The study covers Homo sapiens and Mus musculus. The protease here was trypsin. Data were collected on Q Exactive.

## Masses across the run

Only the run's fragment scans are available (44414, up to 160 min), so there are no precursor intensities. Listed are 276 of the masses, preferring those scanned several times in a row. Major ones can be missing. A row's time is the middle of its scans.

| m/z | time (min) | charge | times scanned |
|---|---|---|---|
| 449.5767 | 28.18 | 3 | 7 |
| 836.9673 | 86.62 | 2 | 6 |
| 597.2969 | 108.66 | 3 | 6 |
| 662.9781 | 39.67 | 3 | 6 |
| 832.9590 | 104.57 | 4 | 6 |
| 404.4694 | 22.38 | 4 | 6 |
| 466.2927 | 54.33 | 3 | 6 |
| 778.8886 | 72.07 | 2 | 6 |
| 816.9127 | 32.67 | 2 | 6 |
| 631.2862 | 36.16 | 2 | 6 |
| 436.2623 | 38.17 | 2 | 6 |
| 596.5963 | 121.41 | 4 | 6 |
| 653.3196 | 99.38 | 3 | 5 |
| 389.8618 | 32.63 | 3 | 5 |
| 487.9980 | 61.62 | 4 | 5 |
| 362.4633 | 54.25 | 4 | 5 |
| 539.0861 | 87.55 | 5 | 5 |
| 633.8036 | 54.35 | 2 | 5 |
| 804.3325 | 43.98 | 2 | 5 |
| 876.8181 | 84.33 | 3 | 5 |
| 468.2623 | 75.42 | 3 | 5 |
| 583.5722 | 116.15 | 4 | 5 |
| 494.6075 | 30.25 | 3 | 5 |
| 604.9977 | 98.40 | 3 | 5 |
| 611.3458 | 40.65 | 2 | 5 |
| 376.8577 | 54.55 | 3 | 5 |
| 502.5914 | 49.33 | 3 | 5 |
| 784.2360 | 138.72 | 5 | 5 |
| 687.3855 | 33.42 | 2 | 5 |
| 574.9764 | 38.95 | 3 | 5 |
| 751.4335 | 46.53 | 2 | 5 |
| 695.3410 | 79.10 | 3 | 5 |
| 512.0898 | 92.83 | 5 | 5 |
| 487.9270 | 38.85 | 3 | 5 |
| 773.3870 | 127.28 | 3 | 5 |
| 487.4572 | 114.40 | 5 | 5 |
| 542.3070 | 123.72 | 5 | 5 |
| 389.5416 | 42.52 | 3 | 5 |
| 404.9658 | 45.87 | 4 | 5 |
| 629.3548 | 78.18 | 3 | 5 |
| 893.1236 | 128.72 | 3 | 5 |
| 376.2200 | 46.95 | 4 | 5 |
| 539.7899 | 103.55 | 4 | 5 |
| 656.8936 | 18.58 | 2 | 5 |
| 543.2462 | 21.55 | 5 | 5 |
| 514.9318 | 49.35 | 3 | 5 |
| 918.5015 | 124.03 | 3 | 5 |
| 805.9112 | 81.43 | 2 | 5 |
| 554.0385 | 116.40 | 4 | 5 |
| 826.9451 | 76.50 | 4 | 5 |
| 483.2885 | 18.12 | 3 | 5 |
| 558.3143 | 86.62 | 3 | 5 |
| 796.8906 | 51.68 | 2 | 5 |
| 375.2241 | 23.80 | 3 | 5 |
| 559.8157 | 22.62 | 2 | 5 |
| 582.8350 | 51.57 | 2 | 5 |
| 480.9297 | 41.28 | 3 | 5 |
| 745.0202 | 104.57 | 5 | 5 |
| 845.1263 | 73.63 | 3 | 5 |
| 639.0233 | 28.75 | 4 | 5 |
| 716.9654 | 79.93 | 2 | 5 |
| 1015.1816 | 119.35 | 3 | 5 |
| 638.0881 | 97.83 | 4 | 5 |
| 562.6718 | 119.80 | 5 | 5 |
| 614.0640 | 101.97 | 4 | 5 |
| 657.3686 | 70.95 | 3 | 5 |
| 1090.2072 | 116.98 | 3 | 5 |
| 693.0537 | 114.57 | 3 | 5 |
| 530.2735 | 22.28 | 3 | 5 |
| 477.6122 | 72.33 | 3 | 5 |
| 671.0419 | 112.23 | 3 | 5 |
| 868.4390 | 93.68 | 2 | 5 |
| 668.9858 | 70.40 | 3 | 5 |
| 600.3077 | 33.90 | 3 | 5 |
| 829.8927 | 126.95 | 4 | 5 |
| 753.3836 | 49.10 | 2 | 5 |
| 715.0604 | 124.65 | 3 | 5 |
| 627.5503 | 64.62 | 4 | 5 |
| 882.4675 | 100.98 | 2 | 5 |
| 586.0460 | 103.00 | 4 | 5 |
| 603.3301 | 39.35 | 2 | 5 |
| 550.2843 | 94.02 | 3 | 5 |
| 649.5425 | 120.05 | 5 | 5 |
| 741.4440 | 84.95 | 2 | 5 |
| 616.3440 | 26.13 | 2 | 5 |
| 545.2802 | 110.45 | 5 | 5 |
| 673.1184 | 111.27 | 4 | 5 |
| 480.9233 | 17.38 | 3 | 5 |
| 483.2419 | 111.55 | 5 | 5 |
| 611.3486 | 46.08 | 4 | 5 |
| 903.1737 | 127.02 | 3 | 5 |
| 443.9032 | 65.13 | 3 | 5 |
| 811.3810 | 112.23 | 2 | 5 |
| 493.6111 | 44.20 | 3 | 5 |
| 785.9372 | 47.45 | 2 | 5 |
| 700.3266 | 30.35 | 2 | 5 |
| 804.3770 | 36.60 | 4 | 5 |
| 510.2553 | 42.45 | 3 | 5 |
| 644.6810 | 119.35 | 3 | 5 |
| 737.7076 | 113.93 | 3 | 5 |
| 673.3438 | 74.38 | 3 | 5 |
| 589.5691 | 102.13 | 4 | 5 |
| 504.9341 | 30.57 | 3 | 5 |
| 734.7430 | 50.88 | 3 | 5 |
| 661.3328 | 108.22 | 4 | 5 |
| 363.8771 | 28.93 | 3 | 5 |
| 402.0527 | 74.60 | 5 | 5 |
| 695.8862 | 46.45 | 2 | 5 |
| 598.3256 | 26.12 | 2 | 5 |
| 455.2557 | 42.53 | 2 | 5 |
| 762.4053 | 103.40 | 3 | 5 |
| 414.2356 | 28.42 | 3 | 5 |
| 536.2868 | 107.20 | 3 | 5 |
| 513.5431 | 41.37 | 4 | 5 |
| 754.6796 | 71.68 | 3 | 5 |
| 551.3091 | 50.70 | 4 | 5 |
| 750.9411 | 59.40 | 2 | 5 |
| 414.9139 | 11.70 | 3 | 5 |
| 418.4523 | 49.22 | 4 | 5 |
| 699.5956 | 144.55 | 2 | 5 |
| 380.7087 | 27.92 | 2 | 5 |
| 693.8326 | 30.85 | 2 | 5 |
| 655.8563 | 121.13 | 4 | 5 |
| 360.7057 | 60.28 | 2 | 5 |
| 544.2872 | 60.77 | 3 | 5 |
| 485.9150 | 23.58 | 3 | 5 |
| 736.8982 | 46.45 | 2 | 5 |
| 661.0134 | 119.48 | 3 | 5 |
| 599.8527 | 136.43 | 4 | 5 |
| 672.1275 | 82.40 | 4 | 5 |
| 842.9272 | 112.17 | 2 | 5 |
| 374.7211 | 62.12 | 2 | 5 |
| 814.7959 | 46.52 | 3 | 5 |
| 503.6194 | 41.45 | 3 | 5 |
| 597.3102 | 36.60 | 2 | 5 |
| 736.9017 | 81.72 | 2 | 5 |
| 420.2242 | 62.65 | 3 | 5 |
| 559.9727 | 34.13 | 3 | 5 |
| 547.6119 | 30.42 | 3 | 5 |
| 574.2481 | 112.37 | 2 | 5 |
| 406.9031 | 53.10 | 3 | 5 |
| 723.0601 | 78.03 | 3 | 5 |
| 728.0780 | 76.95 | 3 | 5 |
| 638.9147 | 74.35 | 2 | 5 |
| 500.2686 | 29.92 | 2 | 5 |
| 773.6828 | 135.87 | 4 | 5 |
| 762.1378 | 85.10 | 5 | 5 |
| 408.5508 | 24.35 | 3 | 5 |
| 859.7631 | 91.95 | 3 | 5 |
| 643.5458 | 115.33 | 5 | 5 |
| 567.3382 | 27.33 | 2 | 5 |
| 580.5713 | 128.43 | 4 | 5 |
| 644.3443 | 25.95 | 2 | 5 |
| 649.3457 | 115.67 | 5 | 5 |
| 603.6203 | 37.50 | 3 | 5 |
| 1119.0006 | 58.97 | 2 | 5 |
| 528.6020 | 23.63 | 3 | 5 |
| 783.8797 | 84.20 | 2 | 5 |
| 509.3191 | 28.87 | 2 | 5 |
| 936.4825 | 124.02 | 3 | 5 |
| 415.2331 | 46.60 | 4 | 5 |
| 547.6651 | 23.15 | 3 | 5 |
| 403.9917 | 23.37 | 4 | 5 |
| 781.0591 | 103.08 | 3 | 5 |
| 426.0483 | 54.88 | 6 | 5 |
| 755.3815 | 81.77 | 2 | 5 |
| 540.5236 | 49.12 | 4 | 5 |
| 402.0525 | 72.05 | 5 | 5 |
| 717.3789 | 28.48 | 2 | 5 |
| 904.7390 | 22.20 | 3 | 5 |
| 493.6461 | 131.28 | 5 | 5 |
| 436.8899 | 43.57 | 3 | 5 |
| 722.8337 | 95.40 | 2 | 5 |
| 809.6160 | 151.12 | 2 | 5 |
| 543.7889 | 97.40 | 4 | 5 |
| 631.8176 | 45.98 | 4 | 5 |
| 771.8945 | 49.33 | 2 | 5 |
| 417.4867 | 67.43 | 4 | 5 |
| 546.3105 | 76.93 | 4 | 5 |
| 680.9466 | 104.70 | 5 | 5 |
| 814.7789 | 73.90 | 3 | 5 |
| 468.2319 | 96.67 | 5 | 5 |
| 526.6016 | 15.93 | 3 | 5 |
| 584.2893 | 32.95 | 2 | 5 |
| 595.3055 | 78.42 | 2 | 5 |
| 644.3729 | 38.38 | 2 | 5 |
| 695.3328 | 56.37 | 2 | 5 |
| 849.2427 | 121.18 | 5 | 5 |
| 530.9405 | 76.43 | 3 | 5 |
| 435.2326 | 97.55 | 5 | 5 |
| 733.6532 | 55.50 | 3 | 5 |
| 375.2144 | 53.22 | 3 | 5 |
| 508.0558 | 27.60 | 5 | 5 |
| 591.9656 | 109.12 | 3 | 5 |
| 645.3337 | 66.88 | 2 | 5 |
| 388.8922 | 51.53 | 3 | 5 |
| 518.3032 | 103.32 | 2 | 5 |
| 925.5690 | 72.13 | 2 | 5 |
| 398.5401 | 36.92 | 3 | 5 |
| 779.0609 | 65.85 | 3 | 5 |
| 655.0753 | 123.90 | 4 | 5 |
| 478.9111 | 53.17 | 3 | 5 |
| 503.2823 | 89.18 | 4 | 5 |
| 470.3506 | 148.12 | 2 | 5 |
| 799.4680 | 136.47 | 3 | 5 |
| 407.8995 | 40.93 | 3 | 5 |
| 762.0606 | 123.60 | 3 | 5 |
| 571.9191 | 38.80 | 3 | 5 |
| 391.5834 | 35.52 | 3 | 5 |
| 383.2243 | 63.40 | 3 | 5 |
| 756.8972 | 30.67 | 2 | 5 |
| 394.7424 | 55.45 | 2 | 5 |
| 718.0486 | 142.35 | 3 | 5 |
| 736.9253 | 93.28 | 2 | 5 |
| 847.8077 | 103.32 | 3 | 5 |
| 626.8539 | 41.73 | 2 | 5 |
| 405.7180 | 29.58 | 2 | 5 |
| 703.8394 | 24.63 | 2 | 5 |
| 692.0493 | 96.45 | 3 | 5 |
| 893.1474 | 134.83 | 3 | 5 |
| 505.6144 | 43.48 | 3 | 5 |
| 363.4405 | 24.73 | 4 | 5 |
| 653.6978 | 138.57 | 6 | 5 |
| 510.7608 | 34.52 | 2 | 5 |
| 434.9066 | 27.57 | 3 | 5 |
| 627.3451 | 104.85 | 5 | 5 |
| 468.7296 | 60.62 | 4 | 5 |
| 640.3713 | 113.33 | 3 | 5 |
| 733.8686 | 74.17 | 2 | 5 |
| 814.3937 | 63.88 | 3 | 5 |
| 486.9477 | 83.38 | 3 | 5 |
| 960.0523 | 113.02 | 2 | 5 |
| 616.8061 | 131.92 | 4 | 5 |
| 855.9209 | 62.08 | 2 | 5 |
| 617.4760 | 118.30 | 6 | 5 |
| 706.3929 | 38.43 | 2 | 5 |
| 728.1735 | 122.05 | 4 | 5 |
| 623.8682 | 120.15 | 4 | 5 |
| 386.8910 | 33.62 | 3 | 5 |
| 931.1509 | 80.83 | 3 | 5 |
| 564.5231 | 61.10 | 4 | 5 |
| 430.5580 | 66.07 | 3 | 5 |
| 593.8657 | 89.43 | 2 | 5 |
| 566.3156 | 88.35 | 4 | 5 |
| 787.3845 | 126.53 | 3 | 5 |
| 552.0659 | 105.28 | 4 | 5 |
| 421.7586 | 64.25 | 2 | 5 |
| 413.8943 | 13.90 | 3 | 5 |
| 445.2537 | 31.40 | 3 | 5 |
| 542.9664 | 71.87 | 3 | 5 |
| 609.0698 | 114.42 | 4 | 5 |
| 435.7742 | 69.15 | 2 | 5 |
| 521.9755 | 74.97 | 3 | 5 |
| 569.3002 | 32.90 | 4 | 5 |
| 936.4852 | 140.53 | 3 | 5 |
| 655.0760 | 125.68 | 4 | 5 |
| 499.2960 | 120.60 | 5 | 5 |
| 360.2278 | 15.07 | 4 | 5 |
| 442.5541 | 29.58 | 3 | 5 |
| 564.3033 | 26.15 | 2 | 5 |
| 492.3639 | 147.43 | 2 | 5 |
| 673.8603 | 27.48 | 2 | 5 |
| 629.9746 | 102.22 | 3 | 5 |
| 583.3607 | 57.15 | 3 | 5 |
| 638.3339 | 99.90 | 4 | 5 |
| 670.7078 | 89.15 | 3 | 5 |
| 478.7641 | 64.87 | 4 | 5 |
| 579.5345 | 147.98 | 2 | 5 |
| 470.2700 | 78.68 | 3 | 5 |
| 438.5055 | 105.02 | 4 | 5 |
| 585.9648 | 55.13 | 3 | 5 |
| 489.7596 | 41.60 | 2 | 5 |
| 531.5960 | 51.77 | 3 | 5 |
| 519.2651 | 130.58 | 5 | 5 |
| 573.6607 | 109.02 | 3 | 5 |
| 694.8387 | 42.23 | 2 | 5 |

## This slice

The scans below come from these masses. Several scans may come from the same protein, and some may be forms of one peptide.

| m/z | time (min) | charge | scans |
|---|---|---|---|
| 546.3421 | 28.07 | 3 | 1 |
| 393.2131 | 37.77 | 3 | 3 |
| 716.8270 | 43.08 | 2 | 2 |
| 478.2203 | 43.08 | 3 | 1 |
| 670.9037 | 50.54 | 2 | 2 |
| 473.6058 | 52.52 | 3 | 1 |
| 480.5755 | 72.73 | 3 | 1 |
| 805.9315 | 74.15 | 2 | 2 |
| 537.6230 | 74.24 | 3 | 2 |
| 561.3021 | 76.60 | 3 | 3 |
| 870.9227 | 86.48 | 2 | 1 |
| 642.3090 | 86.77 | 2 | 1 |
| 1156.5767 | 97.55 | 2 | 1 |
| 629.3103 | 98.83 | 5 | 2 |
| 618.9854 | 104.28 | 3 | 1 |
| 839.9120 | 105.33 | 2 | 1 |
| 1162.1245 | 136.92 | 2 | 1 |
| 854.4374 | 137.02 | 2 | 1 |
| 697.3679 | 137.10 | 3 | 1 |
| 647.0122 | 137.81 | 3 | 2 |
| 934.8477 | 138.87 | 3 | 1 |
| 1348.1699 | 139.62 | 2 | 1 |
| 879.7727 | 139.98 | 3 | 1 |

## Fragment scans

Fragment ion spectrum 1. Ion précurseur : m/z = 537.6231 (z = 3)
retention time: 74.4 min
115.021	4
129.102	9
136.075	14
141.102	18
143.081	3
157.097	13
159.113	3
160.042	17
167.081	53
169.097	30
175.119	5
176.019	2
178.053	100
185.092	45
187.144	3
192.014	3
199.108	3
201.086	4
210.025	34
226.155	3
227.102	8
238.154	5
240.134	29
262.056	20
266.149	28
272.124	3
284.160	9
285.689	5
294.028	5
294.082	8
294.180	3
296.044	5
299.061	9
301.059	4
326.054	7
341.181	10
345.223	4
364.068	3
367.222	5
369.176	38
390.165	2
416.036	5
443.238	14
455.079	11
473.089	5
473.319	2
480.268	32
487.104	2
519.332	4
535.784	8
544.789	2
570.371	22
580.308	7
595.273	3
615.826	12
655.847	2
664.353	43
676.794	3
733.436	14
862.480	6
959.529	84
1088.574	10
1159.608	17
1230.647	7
Call: PSVPAAEPEYPKGIR (firm)
Source protein: Adenylate kinase 2, mitochondrial (AK2, P54819)
Annotated peaks:
- 136.08: immonium Y
- 141.10: int(PA-CO)
- 143.08: int(AA)
- 157.10: a2
- 167.08: b2-H2O
- 169.10: int(PA)
- 175.12: y1
- 185.09: b2
- 199.11: int(EP-CO)
- 201.09: int(AE)
- 226.16: int(PK)
- 227.10: int(EP)
- 240.13: int(PAA)
- 266.15: b3-H2O
- 272.12: int(AAE)
- 284.16: b3
- 285.69: y5++
- 345.22: y3
- 367.22: y6++
- 369.18: int(PAAE)
- 390.17: int(PEY)
- 443.24: y12+++
- 473.32: y4
- 480.27: y8++
- 535.78: y9-H2O++
- 544.79: y9++
- 570.37: y5
- 580.31: y10++
- 595.27: int(PAAEPE)
- 615.83: y11++
- 664.35: y12++
- 733.44: y6
- 862.48: y7
- 959.53: y8
- 1088.57: y9
- 1159.61: y10
- 1230.65: y11

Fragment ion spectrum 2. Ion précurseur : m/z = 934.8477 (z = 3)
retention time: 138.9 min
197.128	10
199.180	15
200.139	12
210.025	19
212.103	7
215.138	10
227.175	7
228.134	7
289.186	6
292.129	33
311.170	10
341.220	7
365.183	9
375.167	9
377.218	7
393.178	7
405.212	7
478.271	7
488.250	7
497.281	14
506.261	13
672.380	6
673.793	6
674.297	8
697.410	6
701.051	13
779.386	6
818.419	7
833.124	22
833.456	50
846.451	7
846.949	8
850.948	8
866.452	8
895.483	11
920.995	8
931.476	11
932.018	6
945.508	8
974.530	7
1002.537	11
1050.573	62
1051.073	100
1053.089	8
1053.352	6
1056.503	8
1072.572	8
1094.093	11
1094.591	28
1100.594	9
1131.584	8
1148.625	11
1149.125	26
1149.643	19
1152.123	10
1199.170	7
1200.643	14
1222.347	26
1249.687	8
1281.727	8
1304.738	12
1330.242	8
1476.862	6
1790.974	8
Call: AGYITPVPGGVGPMTVAMLMKNTIIAAK as its M+1 isotope (good)
Source protein: Bifunctional methylenetetrahydrofolate dehydrogenase/cyclohydrolase, mitochondrial (MTHFD2, P13995)
Annotated peaks:
- 200.14: y2-H2O
- 212.10: int(PGG)
- 289.19: y3
- 292.13: b3
- 311.17: int(VPGG)
- 377.22: a4
- 405.21: b4
- 488.25: b5-H2O
- 506.26: b5
- 895.48: y17++
- 1050.57: y21++
- 1051.07: y21++ iso1
- 1148.63: y23++
- 1149.13: y23++ iso1
- 1199.17: y24++
- 1200.64: b24++
- 1304.74: y12

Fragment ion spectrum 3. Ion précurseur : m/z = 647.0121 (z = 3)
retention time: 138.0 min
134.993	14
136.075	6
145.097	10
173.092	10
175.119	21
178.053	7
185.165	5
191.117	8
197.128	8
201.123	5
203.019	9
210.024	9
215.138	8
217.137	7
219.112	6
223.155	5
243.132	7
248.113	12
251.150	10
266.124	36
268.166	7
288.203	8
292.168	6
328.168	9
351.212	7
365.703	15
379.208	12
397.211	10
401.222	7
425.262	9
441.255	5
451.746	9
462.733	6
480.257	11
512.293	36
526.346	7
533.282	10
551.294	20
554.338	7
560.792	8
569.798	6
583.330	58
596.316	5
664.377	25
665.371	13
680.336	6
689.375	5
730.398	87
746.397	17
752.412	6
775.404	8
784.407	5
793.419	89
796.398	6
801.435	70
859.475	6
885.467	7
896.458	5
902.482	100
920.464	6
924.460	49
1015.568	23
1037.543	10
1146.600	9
Call: GAHLTALEMLTAFASHIR (firm)
Source protein: Large ribosomal subunit protein mL53 (MRPL53, Q96EL3)
Annotated peaks:
- 145.10: int(TA-CO)
- 173.09: int(TA)
- 175.12: y1
- 191.12: int(AF-CO)
- 197.13: int(LT-H2O)
- 215.14: int(LT)
- 219.11: int(AF)
- 223.16: int(HL-CO)
- 243.13: int(LE)
- 248.11: b3-H2O
- 251.15: int(HL)
- 266.12: b3
- 288.20: y2
- 292.17: y5++
- 351.21: a4
- 365.70: y6++
- 379.21: b4
- 397.21: b8++
- 401.22: y7++
- 425.26: y3
- 451.75: y8++
- 462.73: b9++
- 480.26: b5
- 512.29: y4
- 533.28: b6-H2O
- 551.29: b6
- 560.79: b11-H2O++
- 569.80: b11++
- 583.33: y5
- 596.32: b12-H2O++
- 664.38: b7
- 730.40: y6
- 775.40: b8-H2O
- 784.41: y7-NH3
- 793.42: b8
- 801.44: y7
- 896.46: a9
- 902.48: y8
- 924.46: b9
- 1015.57: y9
- 1037.54: b10
- 1146.60: y10

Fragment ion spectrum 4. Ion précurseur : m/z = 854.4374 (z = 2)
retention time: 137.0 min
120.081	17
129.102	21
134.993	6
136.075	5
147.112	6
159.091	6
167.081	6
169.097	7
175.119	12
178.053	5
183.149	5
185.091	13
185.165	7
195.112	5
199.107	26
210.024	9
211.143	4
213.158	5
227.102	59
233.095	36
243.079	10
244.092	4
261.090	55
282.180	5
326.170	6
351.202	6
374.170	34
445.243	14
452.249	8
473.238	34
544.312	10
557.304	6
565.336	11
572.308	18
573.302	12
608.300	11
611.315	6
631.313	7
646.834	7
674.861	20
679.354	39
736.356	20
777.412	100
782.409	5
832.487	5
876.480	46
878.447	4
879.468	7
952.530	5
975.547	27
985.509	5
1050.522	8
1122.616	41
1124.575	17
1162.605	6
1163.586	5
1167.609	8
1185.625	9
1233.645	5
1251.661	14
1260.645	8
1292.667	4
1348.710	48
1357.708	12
Call: EMVPEFVVPDLTGFK (firm)
Source protein: Large ribosomal subunit protein mL41 (MRPL41, Q8IXM3)
Annotated peaks:
- 120.08: immonium F
- 129.10: y1-H2O
- 147.11: y1
- 199.11: int(PE-CO)
- 227.10: int(PE)
- 233.10: a2
- 243.08: b2-H2O
- 261.09: b2
- 326.17: int(VPE)
- 351.20: y3
- 374.17: int(PEF)
- 452.25: y4
- 473.24: int(VPEF)
- 565.34: y5
- 572.31: int(PEFVV)
- 674.86: y12++
- 777.41: y7
- 876.48: y8
- 975.55: y9
- 1122.62: y10
- 1233.65: y11-H2O
- 1251.66: y11
- 1348.71: y12

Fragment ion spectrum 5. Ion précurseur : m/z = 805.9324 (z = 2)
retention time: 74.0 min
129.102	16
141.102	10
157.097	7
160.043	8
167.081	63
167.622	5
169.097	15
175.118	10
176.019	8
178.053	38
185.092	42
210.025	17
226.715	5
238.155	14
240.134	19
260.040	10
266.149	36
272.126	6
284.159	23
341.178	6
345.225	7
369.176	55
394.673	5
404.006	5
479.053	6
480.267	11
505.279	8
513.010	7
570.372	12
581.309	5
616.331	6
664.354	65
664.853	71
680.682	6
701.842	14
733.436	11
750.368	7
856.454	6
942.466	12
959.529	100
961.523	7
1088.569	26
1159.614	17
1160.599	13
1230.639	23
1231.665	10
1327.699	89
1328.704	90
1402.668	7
Same neutral mass as scan 1, in a different charge state and at about the same time. Recurring here: that scan's y5, y6, y8, y8++, y9, y10, y11 and y12++.
Call: PSVPAAEPEYPKGIR (firm)
Source protein: Adenylate kinase 2, mitochondrial (AK2, P54819)
Annotated peaks:
- 141.10: int(PA-CO)
- 157.10: a2
- 167.08: b2-H2O
- 169.10: int(PA)
- 175.12: y1
- 185.09: b2
- 240.13: int(PAA)
- 266.15: b3-H2O
- 272.13: int(AAE)
- 284.16: b3
- 345.23: y3
- 369.18: int(PAAE)
- 480.27: y8++
- 505.28: b6-H2O
- 570.37: y5
- 664.35: y12++
- 664.85: y12++ iso1
- 733.44: y6
- 959.53: y8
- 1088.57: y9
- 1159.61: y10
- 1230.64: y11
- 1327.70: y12
- 1328.70: y12 iso1

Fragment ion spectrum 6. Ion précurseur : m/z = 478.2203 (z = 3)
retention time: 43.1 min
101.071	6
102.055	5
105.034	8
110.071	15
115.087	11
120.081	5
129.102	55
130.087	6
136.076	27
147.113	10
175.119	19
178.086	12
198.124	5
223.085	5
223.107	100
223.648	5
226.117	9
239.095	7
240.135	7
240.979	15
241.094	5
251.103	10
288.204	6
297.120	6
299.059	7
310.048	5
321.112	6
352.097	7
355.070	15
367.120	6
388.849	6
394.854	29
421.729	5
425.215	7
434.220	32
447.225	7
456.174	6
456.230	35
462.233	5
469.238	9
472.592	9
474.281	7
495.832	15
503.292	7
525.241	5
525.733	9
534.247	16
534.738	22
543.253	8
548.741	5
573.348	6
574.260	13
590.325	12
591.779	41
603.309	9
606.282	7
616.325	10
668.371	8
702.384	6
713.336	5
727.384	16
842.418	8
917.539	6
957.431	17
Call: SYPQDDHSNLTR (firm)
Source protein: Phenylalanine--tRNA ligase, mitochondrial (FARS2, O95363)
Annotated peaks:
- 101.07: immonium Q
- 110.07: immonium H
- 136.08: immonium Y
- 175.12: y1
- 223.11: a2
- 251.10: b2
- 394.85: y10+++
- 456.17: int(PQDD)
- 503.29: y4
- 534.25: y9-H2O++
- 534.74: y9-NH3++
- 543.25: y9++
- 590.33: y5
- 591.78: y10++
- 727.38: y6
- 842.42: y7
- 957.43: y8

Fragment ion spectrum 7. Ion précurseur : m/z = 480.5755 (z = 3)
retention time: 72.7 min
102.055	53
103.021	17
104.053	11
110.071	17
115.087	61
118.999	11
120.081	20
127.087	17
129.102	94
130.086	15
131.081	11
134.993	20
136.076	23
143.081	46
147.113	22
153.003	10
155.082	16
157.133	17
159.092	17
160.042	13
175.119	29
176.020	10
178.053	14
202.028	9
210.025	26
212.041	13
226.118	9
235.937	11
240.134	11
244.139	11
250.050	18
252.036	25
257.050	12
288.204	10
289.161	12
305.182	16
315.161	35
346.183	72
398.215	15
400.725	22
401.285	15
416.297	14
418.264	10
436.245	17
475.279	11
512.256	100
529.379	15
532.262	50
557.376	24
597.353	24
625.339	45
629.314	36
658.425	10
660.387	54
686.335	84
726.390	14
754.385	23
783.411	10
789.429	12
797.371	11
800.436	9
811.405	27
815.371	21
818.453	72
Call: RSPGNLEGPWGGGR (firm)
Source protein: Putative GTP-binding protein 6 (GTPBP6, O43824)
Annotated peaks:
- 102.06: immonium E
- 159.09: immonium W
- 175.12: y1
- 244.14: b2
- 289.16: y3
- 315.16: y6++
- 346.18: y4
- 398.22: b4
- 512.26: b5
- 532.26: y5
- 625.34: b6
- 629.31: y6
- 686.34: y7
- 726.39: a7
- 754.39: b7
- 783.41: a8
- 797.37: y8-H2O
- 811.41: b8
- 815.37: y8

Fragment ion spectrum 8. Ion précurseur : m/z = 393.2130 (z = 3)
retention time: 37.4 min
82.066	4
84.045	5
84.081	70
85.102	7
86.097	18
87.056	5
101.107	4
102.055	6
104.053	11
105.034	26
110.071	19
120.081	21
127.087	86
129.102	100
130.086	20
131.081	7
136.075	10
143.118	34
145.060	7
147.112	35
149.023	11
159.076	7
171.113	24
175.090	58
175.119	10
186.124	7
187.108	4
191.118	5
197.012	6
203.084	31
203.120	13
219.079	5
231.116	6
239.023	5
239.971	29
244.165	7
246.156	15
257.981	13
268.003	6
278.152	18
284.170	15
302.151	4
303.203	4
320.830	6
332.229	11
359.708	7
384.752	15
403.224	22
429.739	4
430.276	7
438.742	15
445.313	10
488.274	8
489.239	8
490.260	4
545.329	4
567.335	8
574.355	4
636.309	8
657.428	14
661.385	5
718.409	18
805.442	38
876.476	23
Call: AMVASGSELGKK (firm)
Source protein: Adenylate kinase 2, mitochondrial (AK2, P54819)
Annotated peaks:
- 84.05: immonium E-H2O
- 84.08: immonium K-NH3
- 86.10: immonium L/I
- 101.11: immonium K
- 102.06: immonium E
- 104.05: immonium M
- 129.10: y1-H2O
- 130.09: y1-NH3
- 147.11: y1
- 175.09: a2
- 203.08: b2
- 302.15: b3
- 332.23: y3
- 359.71: y7++
- 403.22: y8++
- 429.74: y9-H2O++
- 438.74: y9++
- 445.31: y4
- 488.27: y10++
- 574.36: y5
- 661.39: y6
- 718.41: y7
- 805.44: y8
- 876.48: y9

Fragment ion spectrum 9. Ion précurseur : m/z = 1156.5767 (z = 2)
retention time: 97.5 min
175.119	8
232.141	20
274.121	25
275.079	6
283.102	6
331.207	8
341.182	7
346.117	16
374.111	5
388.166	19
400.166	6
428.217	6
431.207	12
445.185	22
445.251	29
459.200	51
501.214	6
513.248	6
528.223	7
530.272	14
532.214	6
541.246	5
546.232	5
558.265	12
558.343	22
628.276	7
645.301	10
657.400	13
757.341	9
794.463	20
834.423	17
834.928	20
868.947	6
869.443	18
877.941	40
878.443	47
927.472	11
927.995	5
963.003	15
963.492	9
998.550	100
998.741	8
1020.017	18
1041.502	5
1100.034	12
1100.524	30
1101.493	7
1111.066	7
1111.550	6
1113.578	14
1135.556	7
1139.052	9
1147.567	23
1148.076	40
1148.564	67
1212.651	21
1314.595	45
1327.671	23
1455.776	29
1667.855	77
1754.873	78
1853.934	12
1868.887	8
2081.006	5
Call: IC(+57.02)NAVSPDKDVDGFHVINVGR (firm)
Source protein: Bifunctional methylenetetrahydrofolate dehydrogenase/cyclohydrolase, mitochondrial (MTHFD2, P13995)
Annotated peaks:
- 175.12: y1
- 232.14: y2
- 274.12: b2
- 275.08: int(C(+57.02)N)
- 331.21: y3
- 341.18: int(PDK)
- 346.12: int(C(+57.02)NA)
- 388.17: b3
- 431.21: a4
- 445.19: int(C(+57.02)NAV)
- 445.25: y4
- 459.20: b4
- 530.27: a5
- 541.25: b5-NH3
- 558.27: b5
- 558.34: y5
- 628.28: b6-NH3
- 645.30: b6
- 657.40: y6
- 794.46: y7
- 834.42: y15++
- 834.93: y15++ iso1
- 868.95: y16-H2O++
- 869.44: y16-NH3++
- 877.94: y16++
- 878.44: y16++ iso1
- 927.47: y17++
- 963.00: y18++
- 998.55: y9
- 1020.02: y19++
- 1100.03: y20++
- 1113.58: y10
- 1147.57: p-H2O++
- 1148.08: p-NH3++
- 1212.65: y11
- 1314.60: b12
- 1327.67: y12
- 1455.78: y13
- 1667.86: y15
- 1754.87: y16
- 1853.93: y17
- 2081.01: b19

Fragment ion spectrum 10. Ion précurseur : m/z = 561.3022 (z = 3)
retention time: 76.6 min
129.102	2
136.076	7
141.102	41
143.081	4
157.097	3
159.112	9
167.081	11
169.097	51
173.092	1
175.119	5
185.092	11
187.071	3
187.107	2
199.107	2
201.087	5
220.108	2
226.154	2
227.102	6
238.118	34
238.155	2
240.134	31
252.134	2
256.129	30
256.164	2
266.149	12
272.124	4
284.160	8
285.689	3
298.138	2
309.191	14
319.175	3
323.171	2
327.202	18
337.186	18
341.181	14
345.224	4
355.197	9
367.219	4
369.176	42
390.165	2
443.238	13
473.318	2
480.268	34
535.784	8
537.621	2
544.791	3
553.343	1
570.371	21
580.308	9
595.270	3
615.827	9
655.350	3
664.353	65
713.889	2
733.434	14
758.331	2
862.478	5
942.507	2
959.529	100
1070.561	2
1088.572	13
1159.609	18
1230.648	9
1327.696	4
Against scan 5, this peptide measures about 71.03 Da heavier. Shared peaks include scan 5's y6, y8, y8++, y9, y10, y11, y12 and y12++. Shifted by that mass: that scan's b2 to 256.13 (b3 here), b3 to 355.20 (b4 here).
Call: APSVPAAEPEYPKGIR (firm)
Source protein: Adenylate kinase 2, mitochondrial (AK2, P54819)
Annotated peaks:
- 136.08: immonium Y
- 141.10: a2
- 143.08: int(AA)
- 157.10: int(PS-CO)
- 159.11: int(SV-CO)
- 167.08: int(PS-H2O)
- 169.10: b2
- 173.09: int(AE-CO)
- 175.12: y1
- 185.09: int(PS)
- 187.11: int(SV)
- 199.11: int(EP-CO)
- 201.09: int(AE)
- 226.15: int(PK)
- 227.10: int(EP)
- 238.12: b3-H2O
- 240.13: int(PAA)
- 256.13: b3
- 266.15: int(PSV-H2O)
- 272.12: int(AAE)
- 284.16: int(PSV)
- 285.69: y5++
- 298.14: int(AEP)
- 327.20: a4
- 337.19: b4-H2O
- 345.22: y3
- 355.20: b4
- 367.22: y6++
- 369.18: int(PAAE)
- 390.17: int(PEY)
- 473.32: y4
- 480.27: y8++
- 535.78: y9-H2O++
- 537.62: y15+++
- 544.79: y9++
- 553.34: y5-NH3
- 570.37: y5
- 580.31: y10++
- 595.27: int(PAAEPE)
- 615.83: y11++
- 655.35: y12-H2O++
- 664.35: y12++
- 713.89: y13++
- 733.43: y6
- 862.48: y7
- 942.51: y8-NH3
- 959.53: y8
- 1070.56: y9-H2O
- 1088.57: y9
- 1159.61: y10
- 1230.65: y11
- 1327.70: y12

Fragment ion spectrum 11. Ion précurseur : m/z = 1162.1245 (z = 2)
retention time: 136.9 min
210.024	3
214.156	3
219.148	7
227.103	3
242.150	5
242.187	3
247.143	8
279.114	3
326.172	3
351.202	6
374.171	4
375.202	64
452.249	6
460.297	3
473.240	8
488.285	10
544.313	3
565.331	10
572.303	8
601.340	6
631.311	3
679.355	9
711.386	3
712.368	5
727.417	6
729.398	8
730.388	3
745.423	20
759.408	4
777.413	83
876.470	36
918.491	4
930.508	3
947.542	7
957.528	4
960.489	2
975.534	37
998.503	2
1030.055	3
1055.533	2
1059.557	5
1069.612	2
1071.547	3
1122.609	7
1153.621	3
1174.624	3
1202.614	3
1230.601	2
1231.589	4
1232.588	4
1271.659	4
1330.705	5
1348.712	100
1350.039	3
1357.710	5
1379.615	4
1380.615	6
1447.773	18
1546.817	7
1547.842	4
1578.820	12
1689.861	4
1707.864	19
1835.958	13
Compared with scan 4, the neutral mass is about 615.37 Da heavier. The peaks in common include that scan's y3, y4, y5, y7 and y10. Moved by the same mass: that scan's b2 to 876.47 (b7 here).
Call: FVQIKEMVPEFVVPDLTGFK (good)
Source protein: Large ribosomal subunit protein mL41 (MRPL41, Q8IXM3)
Annotated peaks:
- 214.16: int(QI-CO)
- 219.15: a2
- 227.10: int(PE)
- 242.15: int(QI)
- 242.19: int(IK)
- 247.14: b2
- 326.17: int(VPE)
- 351.20: y3
- 374.17: int(PEF)
- 375.20: b3
- 452.25: y4
- 473.24: int(VPEF)
- 488.29: b4
- 565.33: y5
- 572.30: int(PEFVV)
- 631.31: int(PDLTGF)
- 727.42: b6-H2O
- 745.42: b6
- 759.41: y7-H2O
- 777.41: y7
- 876.47: b7
- 918.49: y16++
- 947.54: a8
- 957.53: b8-H2O
- 975.53: b8
- 1030.06: y18-H2O++
- 1122.61: y10
- 1447.77: b12
- 1546.82: b13
- 1578.82: y14
- 1689.86: y15-H2O
- 1707.86: y15
- 1835.96: y16

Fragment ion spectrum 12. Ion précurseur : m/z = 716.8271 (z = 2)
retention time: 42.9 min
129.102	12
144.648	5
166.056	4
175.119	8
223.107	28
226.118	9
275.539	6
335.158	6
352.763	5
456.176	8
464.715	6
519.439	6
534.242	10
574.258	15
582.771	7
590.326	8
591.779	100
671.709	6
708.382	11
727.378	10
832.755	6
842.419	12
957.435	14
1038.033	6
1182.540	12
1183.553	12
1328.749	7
The same neutral mass as scan 6, at another charge and at about the same time. The peaks in common include that scan's y1, y5, y6, y7, y8 and y10++.
Call: SYPQDDHSNLTR (firm)
Source protein: Phenylalanine--tRNA ligase, mitochondrial (FARS2, O95363)
Annotated peaks:
- 175.12: y1
- 223.11: a2
- 226.12: int(PQ)
- 534.24: y9-H2O++
- 582.77: y10-H2O++
- 590.33: y5
- 591.78: y10++
- 727.38: y6
- 842.42: y7
- 957.44: y8
- 1182.54: y10
- 1183.55: y10 iso1

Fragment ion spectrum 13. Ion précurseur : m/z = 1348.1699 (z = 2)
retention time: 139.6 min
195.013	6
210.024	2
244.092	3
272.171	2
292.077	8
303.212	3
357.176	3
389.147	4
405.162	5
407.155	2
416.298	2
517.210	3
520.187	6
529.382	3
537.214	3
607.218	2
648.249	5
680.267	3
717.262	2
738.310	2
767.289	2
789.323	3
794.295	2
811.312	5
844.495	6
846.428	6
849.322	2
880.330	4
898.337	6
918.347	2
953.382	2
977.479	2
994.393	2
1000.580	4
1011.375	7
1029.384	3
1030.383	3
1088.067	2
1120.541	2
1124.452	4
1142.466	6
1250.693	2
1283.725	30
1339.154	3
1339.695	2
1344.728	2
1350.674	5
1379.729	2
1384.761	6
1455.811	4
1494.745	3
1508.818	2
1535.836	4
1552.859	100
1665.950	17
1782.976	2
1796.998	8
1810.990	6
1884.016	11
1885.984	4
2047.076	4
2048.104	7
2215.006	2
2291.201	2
Call: MC(+57.02)LDQYSMLPATPWGVWEIIKR as its M+1 isotope (firm)
Source protein: Bifunctional methylenetetrahydrofolate dehydrogenase/cyclohydrolase, mitochondrial (MTHFD2, P13995)
Annotated peaks:
- 244.09: int(DQ)
- 292.08: b2
- 303.21: y2
- 357.18: int(LDQ)
- 389.15: int(C(+57.02)LD)
- 405.16: b3
- 407.16: int(DQY)
- 416.30: y3
- 517.21: int(C(+57.02)LDQ)
- 520.19: b4
- 529.38: y4
- 648.25: b5
- 794.30: b6-NH3
- 811.31: b6
- 844.50: y6
- 880.33: b7-H2O
- 898.34: b7
- 1000.58: y8
- 1011.38: b8-H2O
- 1029.38: b8
- 1030.38: b8 iso1
- 1088.07: y18++
- 1124.45: b9-H2O
- 1142.47: b9
- 1283.73: y10
- 1339.15: p-NH3++
- 1384.76: y11
- 1455.81: y12
- 1535.84: y13-NH3
- 1552.86: y13
- 1665.95: y14
- 1797.00: y15
- 1884.02: y16
- 2047.08: y17

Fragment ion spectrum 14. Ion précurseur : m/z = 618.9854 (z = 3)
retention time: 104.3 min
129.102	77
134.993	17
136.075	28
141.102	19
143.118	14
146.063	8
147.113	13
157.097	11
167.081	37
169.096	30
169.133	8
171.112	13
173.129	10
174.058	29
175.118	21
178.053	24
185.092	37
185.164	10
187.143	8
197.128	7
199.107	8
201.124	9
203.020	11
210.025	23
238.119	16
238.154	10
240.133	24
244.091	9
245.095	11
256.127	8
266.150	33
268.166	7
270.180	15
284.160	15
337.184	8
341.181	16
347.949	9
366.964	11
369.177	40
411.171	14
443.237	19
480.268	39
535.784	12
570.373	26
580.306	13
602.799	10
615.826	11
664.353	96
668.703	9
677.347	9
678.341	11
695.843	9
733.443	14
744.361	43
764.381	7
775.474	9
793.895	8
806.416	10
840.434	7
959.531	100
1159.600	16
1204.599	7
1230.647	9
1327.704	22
Against scan 10, the neutral mass is about 173.05 Da heavier. The peaks in common include that scan's y8, y8++, y10, y10++, y11, y11++, y12 and y12++.
Call: (+42.01)-MAPSVPAAEPEYPKGIR (firm)
Source protein: Adenylate kinase 2, mitochondrial (AK2, P54819)
Annotated peaks:
- 136.08: immonium Y
- 146.06: a1
- 174.06: b1
- 175.12: y1
- 238.12: int(APS-H2O)
- 240.13: int(PAA)
- 245.10: b2
- 256.13: int(APS)
- 266.15: int(PSV-H2O)
- 268.17: int(VPA)
- 284.16: int(PSV)
- 369.18: int(PAAE)
- 411.17: b4-H2O
- 480.27: y8++
- 535.78: y9-H2O++
- 570.37: y5
- 580.31: y10++
- 615.83: y11++
- 664.35: y12++
- 733.44: y6
- 959.53: y8
- 1159.60: y10
- 1230.65: y11
- 1327.70: y12

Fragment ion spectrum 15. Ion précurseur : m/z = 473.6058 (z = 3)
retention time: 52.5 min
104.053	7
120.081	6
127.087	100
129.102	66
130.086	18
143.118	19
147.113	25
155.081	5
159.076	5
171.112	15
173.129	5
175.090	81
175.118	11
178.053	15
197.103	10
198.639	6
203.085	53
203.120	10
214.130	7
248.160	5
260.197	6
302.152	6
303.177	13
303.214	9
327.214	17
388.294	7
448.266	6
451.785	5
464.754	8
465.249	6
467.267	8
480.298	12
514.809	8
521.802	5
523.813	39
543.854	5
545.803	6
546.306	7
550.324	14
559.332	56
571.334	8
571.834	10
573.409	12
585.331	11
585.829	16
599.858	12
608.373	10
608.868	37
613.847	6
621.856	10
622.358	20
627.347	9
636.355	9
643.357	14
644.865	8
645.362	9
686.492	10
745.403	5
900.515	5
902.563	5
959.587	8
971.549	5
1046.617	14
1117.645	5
Against scan 8, the neutral mass is about 241.18 Da heavier. Recurring here: that scan's b2, b3 and y1. Shifted by that mass, divided by the ion's charge: scan 8's y3 to 573.41 (y5 here), y4 to 686.49 (y6 here), y6 to 902.56 (y8 here), y7 to 959.59 (y9 here), y7++ to 480.30 (y9++ here).
Call: AMVASGSELGKKLK (firm)
Source protein: Adenylate kinase 2, mitochondrial (AK2, P54819)
Annotated peaks:
- 104.05: immonium M
- 129.10: y1-H2O
- 130.09: y1-NH3
- 143.12: int(VA-CO)
- 147.11: y1
- 159.08: int(AS)
- 171.11: int(VA)
- 175.09: a2
- 203.09: b2
- 260.20: y2
- 302.15: b3
- 388.29: y3
- 451.79: y8++
- 480.30: y9++
- 514.81: y10-H2O++
- 523.81: y10++
- 550.32: y11-H2O++
- 559.33: y11++
- 573.41: y5
- 599.86: y12-H2O++
- 608.87: y12++
- 686.49: y6
- 902.56: y8
- 959.59: y9
- 1046.62: y10
- 1117.65: y11

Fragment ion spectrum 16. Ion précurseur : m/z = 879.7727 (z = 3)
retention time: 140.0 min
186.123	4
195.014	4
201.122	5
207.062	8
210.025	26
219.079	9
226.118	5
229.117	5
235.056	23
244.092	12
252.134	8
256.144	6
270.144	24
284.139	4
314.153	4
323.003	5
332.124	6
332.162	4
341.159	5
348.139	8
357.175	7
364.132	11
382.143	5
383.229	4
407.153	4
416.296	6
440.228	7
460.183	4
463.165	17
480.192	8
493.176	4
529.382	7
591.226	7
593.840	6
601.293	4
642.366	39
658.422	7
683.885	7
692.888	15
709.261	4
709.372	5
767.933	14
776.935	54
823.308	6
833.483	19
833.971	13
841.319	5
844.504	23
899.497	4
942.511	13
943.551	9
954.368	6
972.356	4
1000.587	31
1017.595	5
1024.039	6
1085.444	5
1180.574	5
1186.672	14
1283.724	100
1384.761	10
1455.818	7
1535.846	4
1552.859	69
Call: MCLDQYSMLPATPWGVWEIIKR (firm)
Source protein: Bifunctional methylenetetrahydrofolate dehydrogenase/cyclohydrolase, mitochondrial (MTHFD2, P13995)
Annotated peaks:
- 201.12: int(LD-CO)
- 207.06: a2
- 219.08: int(SM)
- 229.12: int(LD)
- 235.06: b2
- 244.09: int(DQ)
- 252.13: int(PAT-H2O)
- 256.14: int(PW-CO)
- 270.14: int(PAT)
- 284.14: int(PW)
- 314.15: int(SML-H2O)
- 332.12: int(CLD)
- 332.16: int(SML)
- 341.16: int(PWG)
- 348.14: b3
- 357.18: int(LDQ)
- 364.13: int(YSM-H2O)
- 382.14: int(YSM)
- 383.23: int(LPAT)
- 407.15: int(DQY)
- 416.30: y3
- 440.23: int(PWGV)
- 460.18: int(CLDQ)
- 463.17: b4
- 529.38: y4
- 591.23: b5
- 593.84: y9++
- 642.37: y10++
- 658.42: y5
- 683.89: y11-H2O++
- 692.89: y11++
- 767.93: y13-H2O++
- 776.94: y13++
- 823.31: b7-H2O
- 833.48: y14++
- 841.32: b7
- 844.50: y6
- 942.51: y16++
- 972.36: b8
- 1000.59: y8
- 1024.04: y17++
- 1085.44: b9
- 1186.67: y9
- 1283.72: y10
- 1384.76: y11
- 1455.82: y12
- 1535.85: y13-NH3
- 1552.86: y13

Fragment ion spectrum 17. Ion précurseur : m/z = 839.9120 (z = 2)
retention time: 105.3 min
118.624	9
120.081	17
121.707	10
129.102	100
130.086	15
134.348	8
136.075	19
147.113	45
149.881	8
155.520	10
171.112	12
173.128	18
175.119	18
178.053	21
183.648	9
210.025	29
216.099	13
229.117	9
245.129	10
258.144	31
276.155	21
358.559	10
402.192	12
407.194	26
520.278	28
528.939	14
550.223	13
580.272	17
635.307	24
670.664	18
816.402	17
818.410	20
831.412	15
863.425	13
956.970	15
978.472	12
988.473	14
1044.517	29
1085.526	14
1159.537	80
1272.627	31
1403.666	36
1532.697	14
Call: TVRQAEMLDDLMEK (good)
Source protein: Adenylate kinase 2, mitochondrial (AK2, P54819)
Annotated peaks:
- 129.10: y1-H2O
- 130.09: y1-NH3
- 147.11: y1
- 173.13: a2
- 229.12: int(LD)
- 258.14: y2-H2O
- 276.16: y2
- 407.19: y3
- 520.28: y4
- 580.27: b10++
- 635.31: y5
- 816.40: b7
- 863.43: y7
- 1044.52: b9
- 1159.54: b10
- 1272.63: b11
- 1403.67: b12
- 1532.70: b13

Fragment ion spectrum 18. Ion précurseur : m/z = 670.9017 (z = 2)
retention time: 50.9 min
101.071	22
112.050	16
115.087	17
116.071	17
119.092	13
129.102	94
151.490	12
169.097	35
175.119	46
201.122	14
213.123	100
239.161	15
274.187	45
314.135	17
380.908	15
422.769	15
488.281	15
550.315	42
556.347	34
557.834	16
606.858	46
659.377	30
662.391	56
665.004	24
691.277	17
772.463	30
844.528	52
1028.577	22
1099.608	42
Call: KLAQQIKQEVR (firm)
Source protein: Bifunctional methylenetetrahydrofolate dehydrogenase/cyclohydrolase, mitochondrial (MTHFD2, P13995)
Annotated peaks:
- 101.07: immonium Q
- 175.12: y1
- 274.19: y2
- 550.32: y9++
- 606.86: y10++
- 659.38: y5
- 662.39: p-NH3++
- 772.46: y6
- 1028.58: y8
- 1099.61: y9

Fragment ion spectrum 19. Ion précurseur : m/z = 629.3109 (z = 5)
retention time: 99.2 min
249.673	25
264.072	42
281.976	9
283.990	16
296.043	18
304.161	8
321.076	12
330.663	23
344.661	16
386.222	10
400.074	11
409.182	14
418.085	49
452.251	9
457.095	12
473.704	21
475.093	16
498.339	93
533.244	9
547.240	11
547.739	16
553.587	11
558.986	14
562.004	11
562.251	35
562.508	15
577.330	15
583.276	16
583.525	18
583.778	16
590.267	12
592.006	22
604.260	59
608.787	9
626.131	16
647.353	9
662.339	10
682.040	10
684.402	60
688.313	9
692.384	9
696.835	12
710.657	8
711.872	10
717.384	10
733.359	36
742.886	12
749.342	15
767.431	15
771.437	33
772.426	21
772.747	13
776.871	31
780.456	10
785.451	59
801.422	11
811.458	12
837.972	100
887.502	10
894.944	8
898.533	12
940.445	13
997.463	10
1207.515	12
Call: SGRSYHEEFNPPKEPMKDDITGEPLIR (good)
Source protein: Adenylate kinase 2, mitochondrial (AK2, P54819)
Annotated peaks:
- 249.67: y4++
- 344.66: b6++
- 409.18: b7++
- 452.25: int(PPKE)
- 473.70: b8++
- 498.34: y4
- 533.24: b5-H2O
- 547.24: b9++
- 553.59: b14+++
- 604.26: b10++
- 684.40: y6
- 688.31: b6
- 710.66: b18+++
- 742.89: y13++
- 785.45: y7
- 898.53: y8
- 1207.52: b10

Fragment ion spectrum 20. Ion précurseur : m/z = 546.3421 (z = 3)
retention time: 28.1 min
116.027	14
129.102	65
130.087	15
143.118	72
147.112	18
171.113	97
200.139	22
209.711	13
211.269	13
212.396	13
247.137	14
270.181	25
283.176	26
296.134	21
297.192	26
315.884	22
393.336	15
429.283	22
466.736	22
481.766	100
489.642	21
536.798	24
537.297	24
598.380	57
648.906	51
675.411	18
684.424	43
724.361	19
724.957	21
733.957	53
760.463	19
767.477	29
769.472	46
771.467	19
Call: VAVATPAKKAAVTPGKK (firm)
Source protein: Nucleolin (NCL, P19338)
Annotated peaks:
- 129.10: y1-H2O
- 130.09: y1-NH3
- 143.12: a2
- 147.11: y1
- 171.11: b2
- 200.14: int(AK)
- 270.18: b3
- 283.18: int(PGK)
- 297.19: int(PAK)
- 429.28: y4
- 489.64: y15+++
- 598.38: y12++
- 648.91: y13++
- 675.41: y14-H2O++
- 684.42: y14++
- 724.96: y15-H2O++
- 733.96: y15++
- 760.46: y16-H2O++
- 769.47: y16++
- 771.47: y8

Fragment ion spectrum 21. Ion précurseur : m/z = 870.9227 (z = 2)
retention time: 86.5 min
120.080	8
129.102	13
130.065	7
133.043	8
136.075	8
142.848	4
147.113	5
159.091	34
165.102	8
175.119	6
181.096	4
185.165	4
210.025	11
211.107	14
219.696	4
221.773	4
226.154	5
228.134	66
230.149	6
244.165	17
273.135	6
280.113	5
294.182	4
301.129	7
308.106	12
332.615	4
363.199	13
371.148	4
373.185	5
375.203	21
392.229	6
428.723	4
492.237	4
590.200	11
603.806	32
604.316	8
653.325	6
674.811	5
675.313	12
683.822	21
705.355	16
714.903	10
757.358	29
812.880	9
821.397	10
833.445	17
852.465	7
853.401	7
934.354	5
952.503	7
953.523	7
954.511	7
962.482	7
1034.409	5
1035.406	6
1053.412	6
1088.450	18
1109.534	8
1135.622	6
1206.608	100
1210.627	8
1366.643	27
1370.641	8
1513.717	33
Call: VQFC(+57.02)PFEKNVESTR (firm)
Source protein: Large ribosomal subunit protein mL53 (MRPL53, Q96EL3)
Annotated peaks:
- 120.08: immonium F
- 133.04: immonium C(cam)
- 175.12: y1
- 211.11: b2-NH3
- 228.13: b2
- 280.11: int(FC(+57.02)-CO)
- 308.11: int(FC(+57.02))
- 363.20: y3
- 375.20: b3
- 492.24: y4
- 603.81: y10++
- 674.81: y11-H2O++
- 675.31: y11-NH3++
- 683.82: y11++
- 705.36: y6
- 757.36: y12++
- 812.88: y13-NH3++
- 821.40: y13++
- 833.45: y7
- 962.48: y8
- 1206.61: y10
- 1366.64: y11
- 1513.72: y12

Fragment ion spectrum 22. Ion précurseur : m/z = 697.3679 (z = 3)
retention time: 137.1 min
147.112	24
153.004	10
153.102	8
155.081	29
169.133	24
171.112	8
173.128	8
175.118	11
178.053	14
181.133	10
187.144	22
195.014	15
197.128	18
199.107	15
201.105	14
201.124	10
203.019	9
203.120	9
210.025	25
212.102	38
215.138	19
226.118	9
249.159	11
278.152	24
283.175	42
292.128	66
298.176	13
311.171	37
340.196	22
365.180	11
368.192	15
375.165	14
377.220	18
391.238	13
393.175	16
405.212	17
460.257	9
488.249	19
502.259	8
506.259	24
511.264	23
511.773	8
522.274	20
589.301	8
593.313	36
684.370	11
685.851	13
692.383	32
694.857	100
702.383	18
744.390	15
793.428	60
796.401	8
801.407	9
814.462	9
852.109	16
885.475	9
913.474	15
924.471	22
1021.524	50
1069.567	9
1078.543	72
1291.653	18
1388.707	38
Call: AGYITPVPGGVGPMTVAMLMK (firm)
Source protein: Bifunctional methylenetetrahydrofolate dehydrogenase/cyclohydrolase, mitochondrial (MTHFD2, P13995)
Annotated peaks:
- 147.11: y1
- 155.08: int(PG)
- 169.13: int(PV-CO)
- 171.11: int(VA)
- 173.13: int(TV-CO)
- 187.14: int(IT-CO)
- 197.13: int(PV)
- 199.11: int(TP)
- 201.12: int(TV)
- 212.10: int(PGG)
- 215.14: int(IT)
- 278.15: y2
- 292.13: b3
- 298.18: int(TPV)
- 311.17: int(VPGG)
- 368.19: int(PGGVG)
- 377.22: a4
- 391.24: y3
- 405.21: b4
- 488.25: b5-H2O
- 502.26: y9-H2O++
- 506.26: b5
- 511.26: y9++
- 522.27: y4
- 593.31: y5
- 684.37: b7-H2O
- 685.85: y14-H2O++
- 692.38: y6
- 694.86: y14++
- 702.38: b7
- 744.39: y15++
- 793.43: y7
- 885.48: a10
- 913.47: b10
- 924.47: y8
- 1021.52: y9
- 1069.57: b12
- 1078.54: y10
- 1291.65: y13
- 1388.71: y14

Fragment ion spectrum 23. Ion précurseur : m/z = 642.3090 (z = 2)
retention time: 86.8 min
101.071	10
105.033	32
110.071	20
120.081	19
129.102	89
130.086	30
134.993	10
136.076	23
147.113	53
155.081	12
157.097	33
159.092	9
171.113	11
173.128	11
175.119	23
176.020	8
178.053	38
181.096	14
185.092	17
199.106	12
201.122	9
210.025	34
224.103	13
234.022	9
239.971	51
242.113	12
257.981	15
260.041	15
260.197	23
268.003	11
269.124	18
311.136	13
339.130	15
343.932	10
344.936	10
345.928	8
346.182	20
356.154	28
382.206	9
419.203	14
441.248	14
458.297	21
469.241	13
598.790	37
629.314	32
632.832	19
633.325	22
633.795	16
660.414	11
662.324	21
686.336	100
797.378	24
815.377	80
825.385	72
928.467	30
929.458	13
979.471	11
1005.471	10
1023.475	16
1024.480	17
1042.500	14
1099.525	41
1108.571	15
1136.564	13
Against scan 7, the neutral mass is about 156.10 Da lighter. The peaks in common include that scan's y1, y4, y6, y7 and y8. Moved by the same mass: that scan's b4 to 242.11 (b3 here), b5 to 356.15 (b4 here), b6 to 469.24 (b5 here).
Call: SPGNLEGPWGGGR (firm)
Source protein: Putative GTP-binding protein 6 (GTPBP6, O43824)
Annotated peaks:
- 157.10: a2
- 159.09: immonium W
- 175.12: y1
- 185.09: b2
- 224.10: b3-H2O
- 242.11: b3
- 269.12: int(PGN)
- 339.13: b4-NH3
- 346.18: y4
- 356.15: b4
- 382.21: int(PGNL)
- 441.25: a5
- 469.24: b5
- 598.79: y12++
- 629.31: y6
- 633.80: p-NH3++
- 686.34: y7
- 815.38: y8
- 928.47: y9
- 1042.50: y10
- 1099.53: y11

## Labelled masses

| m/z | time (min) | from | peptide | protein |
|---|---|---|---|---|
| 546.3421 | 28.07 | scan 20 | VAVATPAKKAAVTPGKK | NCL |
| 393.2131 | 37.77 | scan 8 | AMVASGSELGKK | AK2 |
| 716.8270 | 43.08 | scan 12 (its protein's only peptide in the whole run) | SYPQDDHSNLTR | FARS2 (rests on one peptide) |
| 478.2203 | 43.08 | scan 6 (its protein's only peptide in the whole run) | SYPQDDHSNLTR | FARS2 (rests on one peptide) |
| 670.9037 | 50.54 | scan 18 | KLAQQIKQEVR | MTHFD2 |
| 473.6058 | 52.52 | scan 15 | AMVASGSELGKKLK | AK2 |
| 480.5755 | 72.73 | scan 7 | RSPGNLEGPWGGGR | GTPBP6 |
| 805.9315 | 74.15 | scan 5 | PSVPAAEPEYPKGIR | AK2 |
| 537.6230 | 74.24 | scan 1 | PSVPAAEPEYPKGIR | AK2 |
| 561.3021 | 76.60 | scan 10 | APSVPAAEPEYPKGIR | AK2 |
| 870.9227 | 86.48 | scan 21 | VQFC(+57.02)PFEKNVESTR | MRPL53 |
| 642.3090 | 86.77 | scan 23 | SPGNLEGPWGGGR | GTPBP6 |
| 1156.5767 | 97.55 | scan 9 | IC(+57.02)NAVSPDKDVDGFHVINVGR | MTHFD2 |
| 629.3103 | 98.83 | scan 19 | SGRSYHEEFNPPKEPMKDDITGEPLIR | AK2 |
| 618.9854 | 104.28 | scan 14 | (+42.01)-MAPSVPAAEPEYPKGIR | AK2 |
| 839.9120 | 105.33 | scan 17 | TVRQAEMLDDLMEK | AK2 |
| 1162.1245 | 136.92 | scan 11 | FVQIKEMVPEFVVPDLTGFK | MRPL41 |
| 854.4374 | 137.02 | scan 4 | EMVPEFVVPDLTGFK | MRPL41 |
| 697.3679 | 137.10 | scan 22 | AGYITPVPGGVGPMTVAMLMK | MTHFD2 |
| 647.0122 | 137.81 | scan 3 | GAHLTALEMLTAFASHIR | MRPL53 |
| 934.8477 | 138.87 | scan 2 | AGYITPVPGGVGPMTVAMLMKNTIIAAK as its M+1 isotope | MTHFD2 |
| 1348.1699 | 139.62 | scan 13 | MC(+57.02)LDQYSMLPATPWGVWEIIKR as its M+1 isotope | MTHFD2 |
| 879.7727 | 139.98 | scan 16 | MCLDQYSMLPATPWGVWEIIKR | MTHFD2 |

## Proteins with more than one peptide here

- Scans 1, 5, 8, 10, 14, 15, 17 and 19: 7 peptides of Adenylate kinase 2, mitochondrial (AK2, P54819). These scans cover residues 1-17, 52-65, 104-117 and 148-174 of its 239 residues.
- Scans 2, 9, 13, 16, 18 and 22: 5 peptides of Bifunctional methylenetetrahydrofolate dehydrogenase/cyclohydrolase, mitochondrial (MTHFD2, P13995). These scans cover residues 44-54, 144-186 and 302-329 of its 350 residues.
- Scans 3 and 21: 2 peptides of Large ribosomal subunit protein mL53 (MRPL53, Q96EL3). These scans cover residues 18-31 and 78-95 of its 112 residues.
- Scans 4 and 11: 2 peptides of Large ribosomal subunit protein mL41 (MRPL41, Q8IXM3). These scans cover residues 50-69 of its 137 residues.
- Scans 7 and 23: 2 peptides of Putative GTP-binding protein 6 (GTPBP6, O43824). These scans cover residues 42-55 of its 516 residues.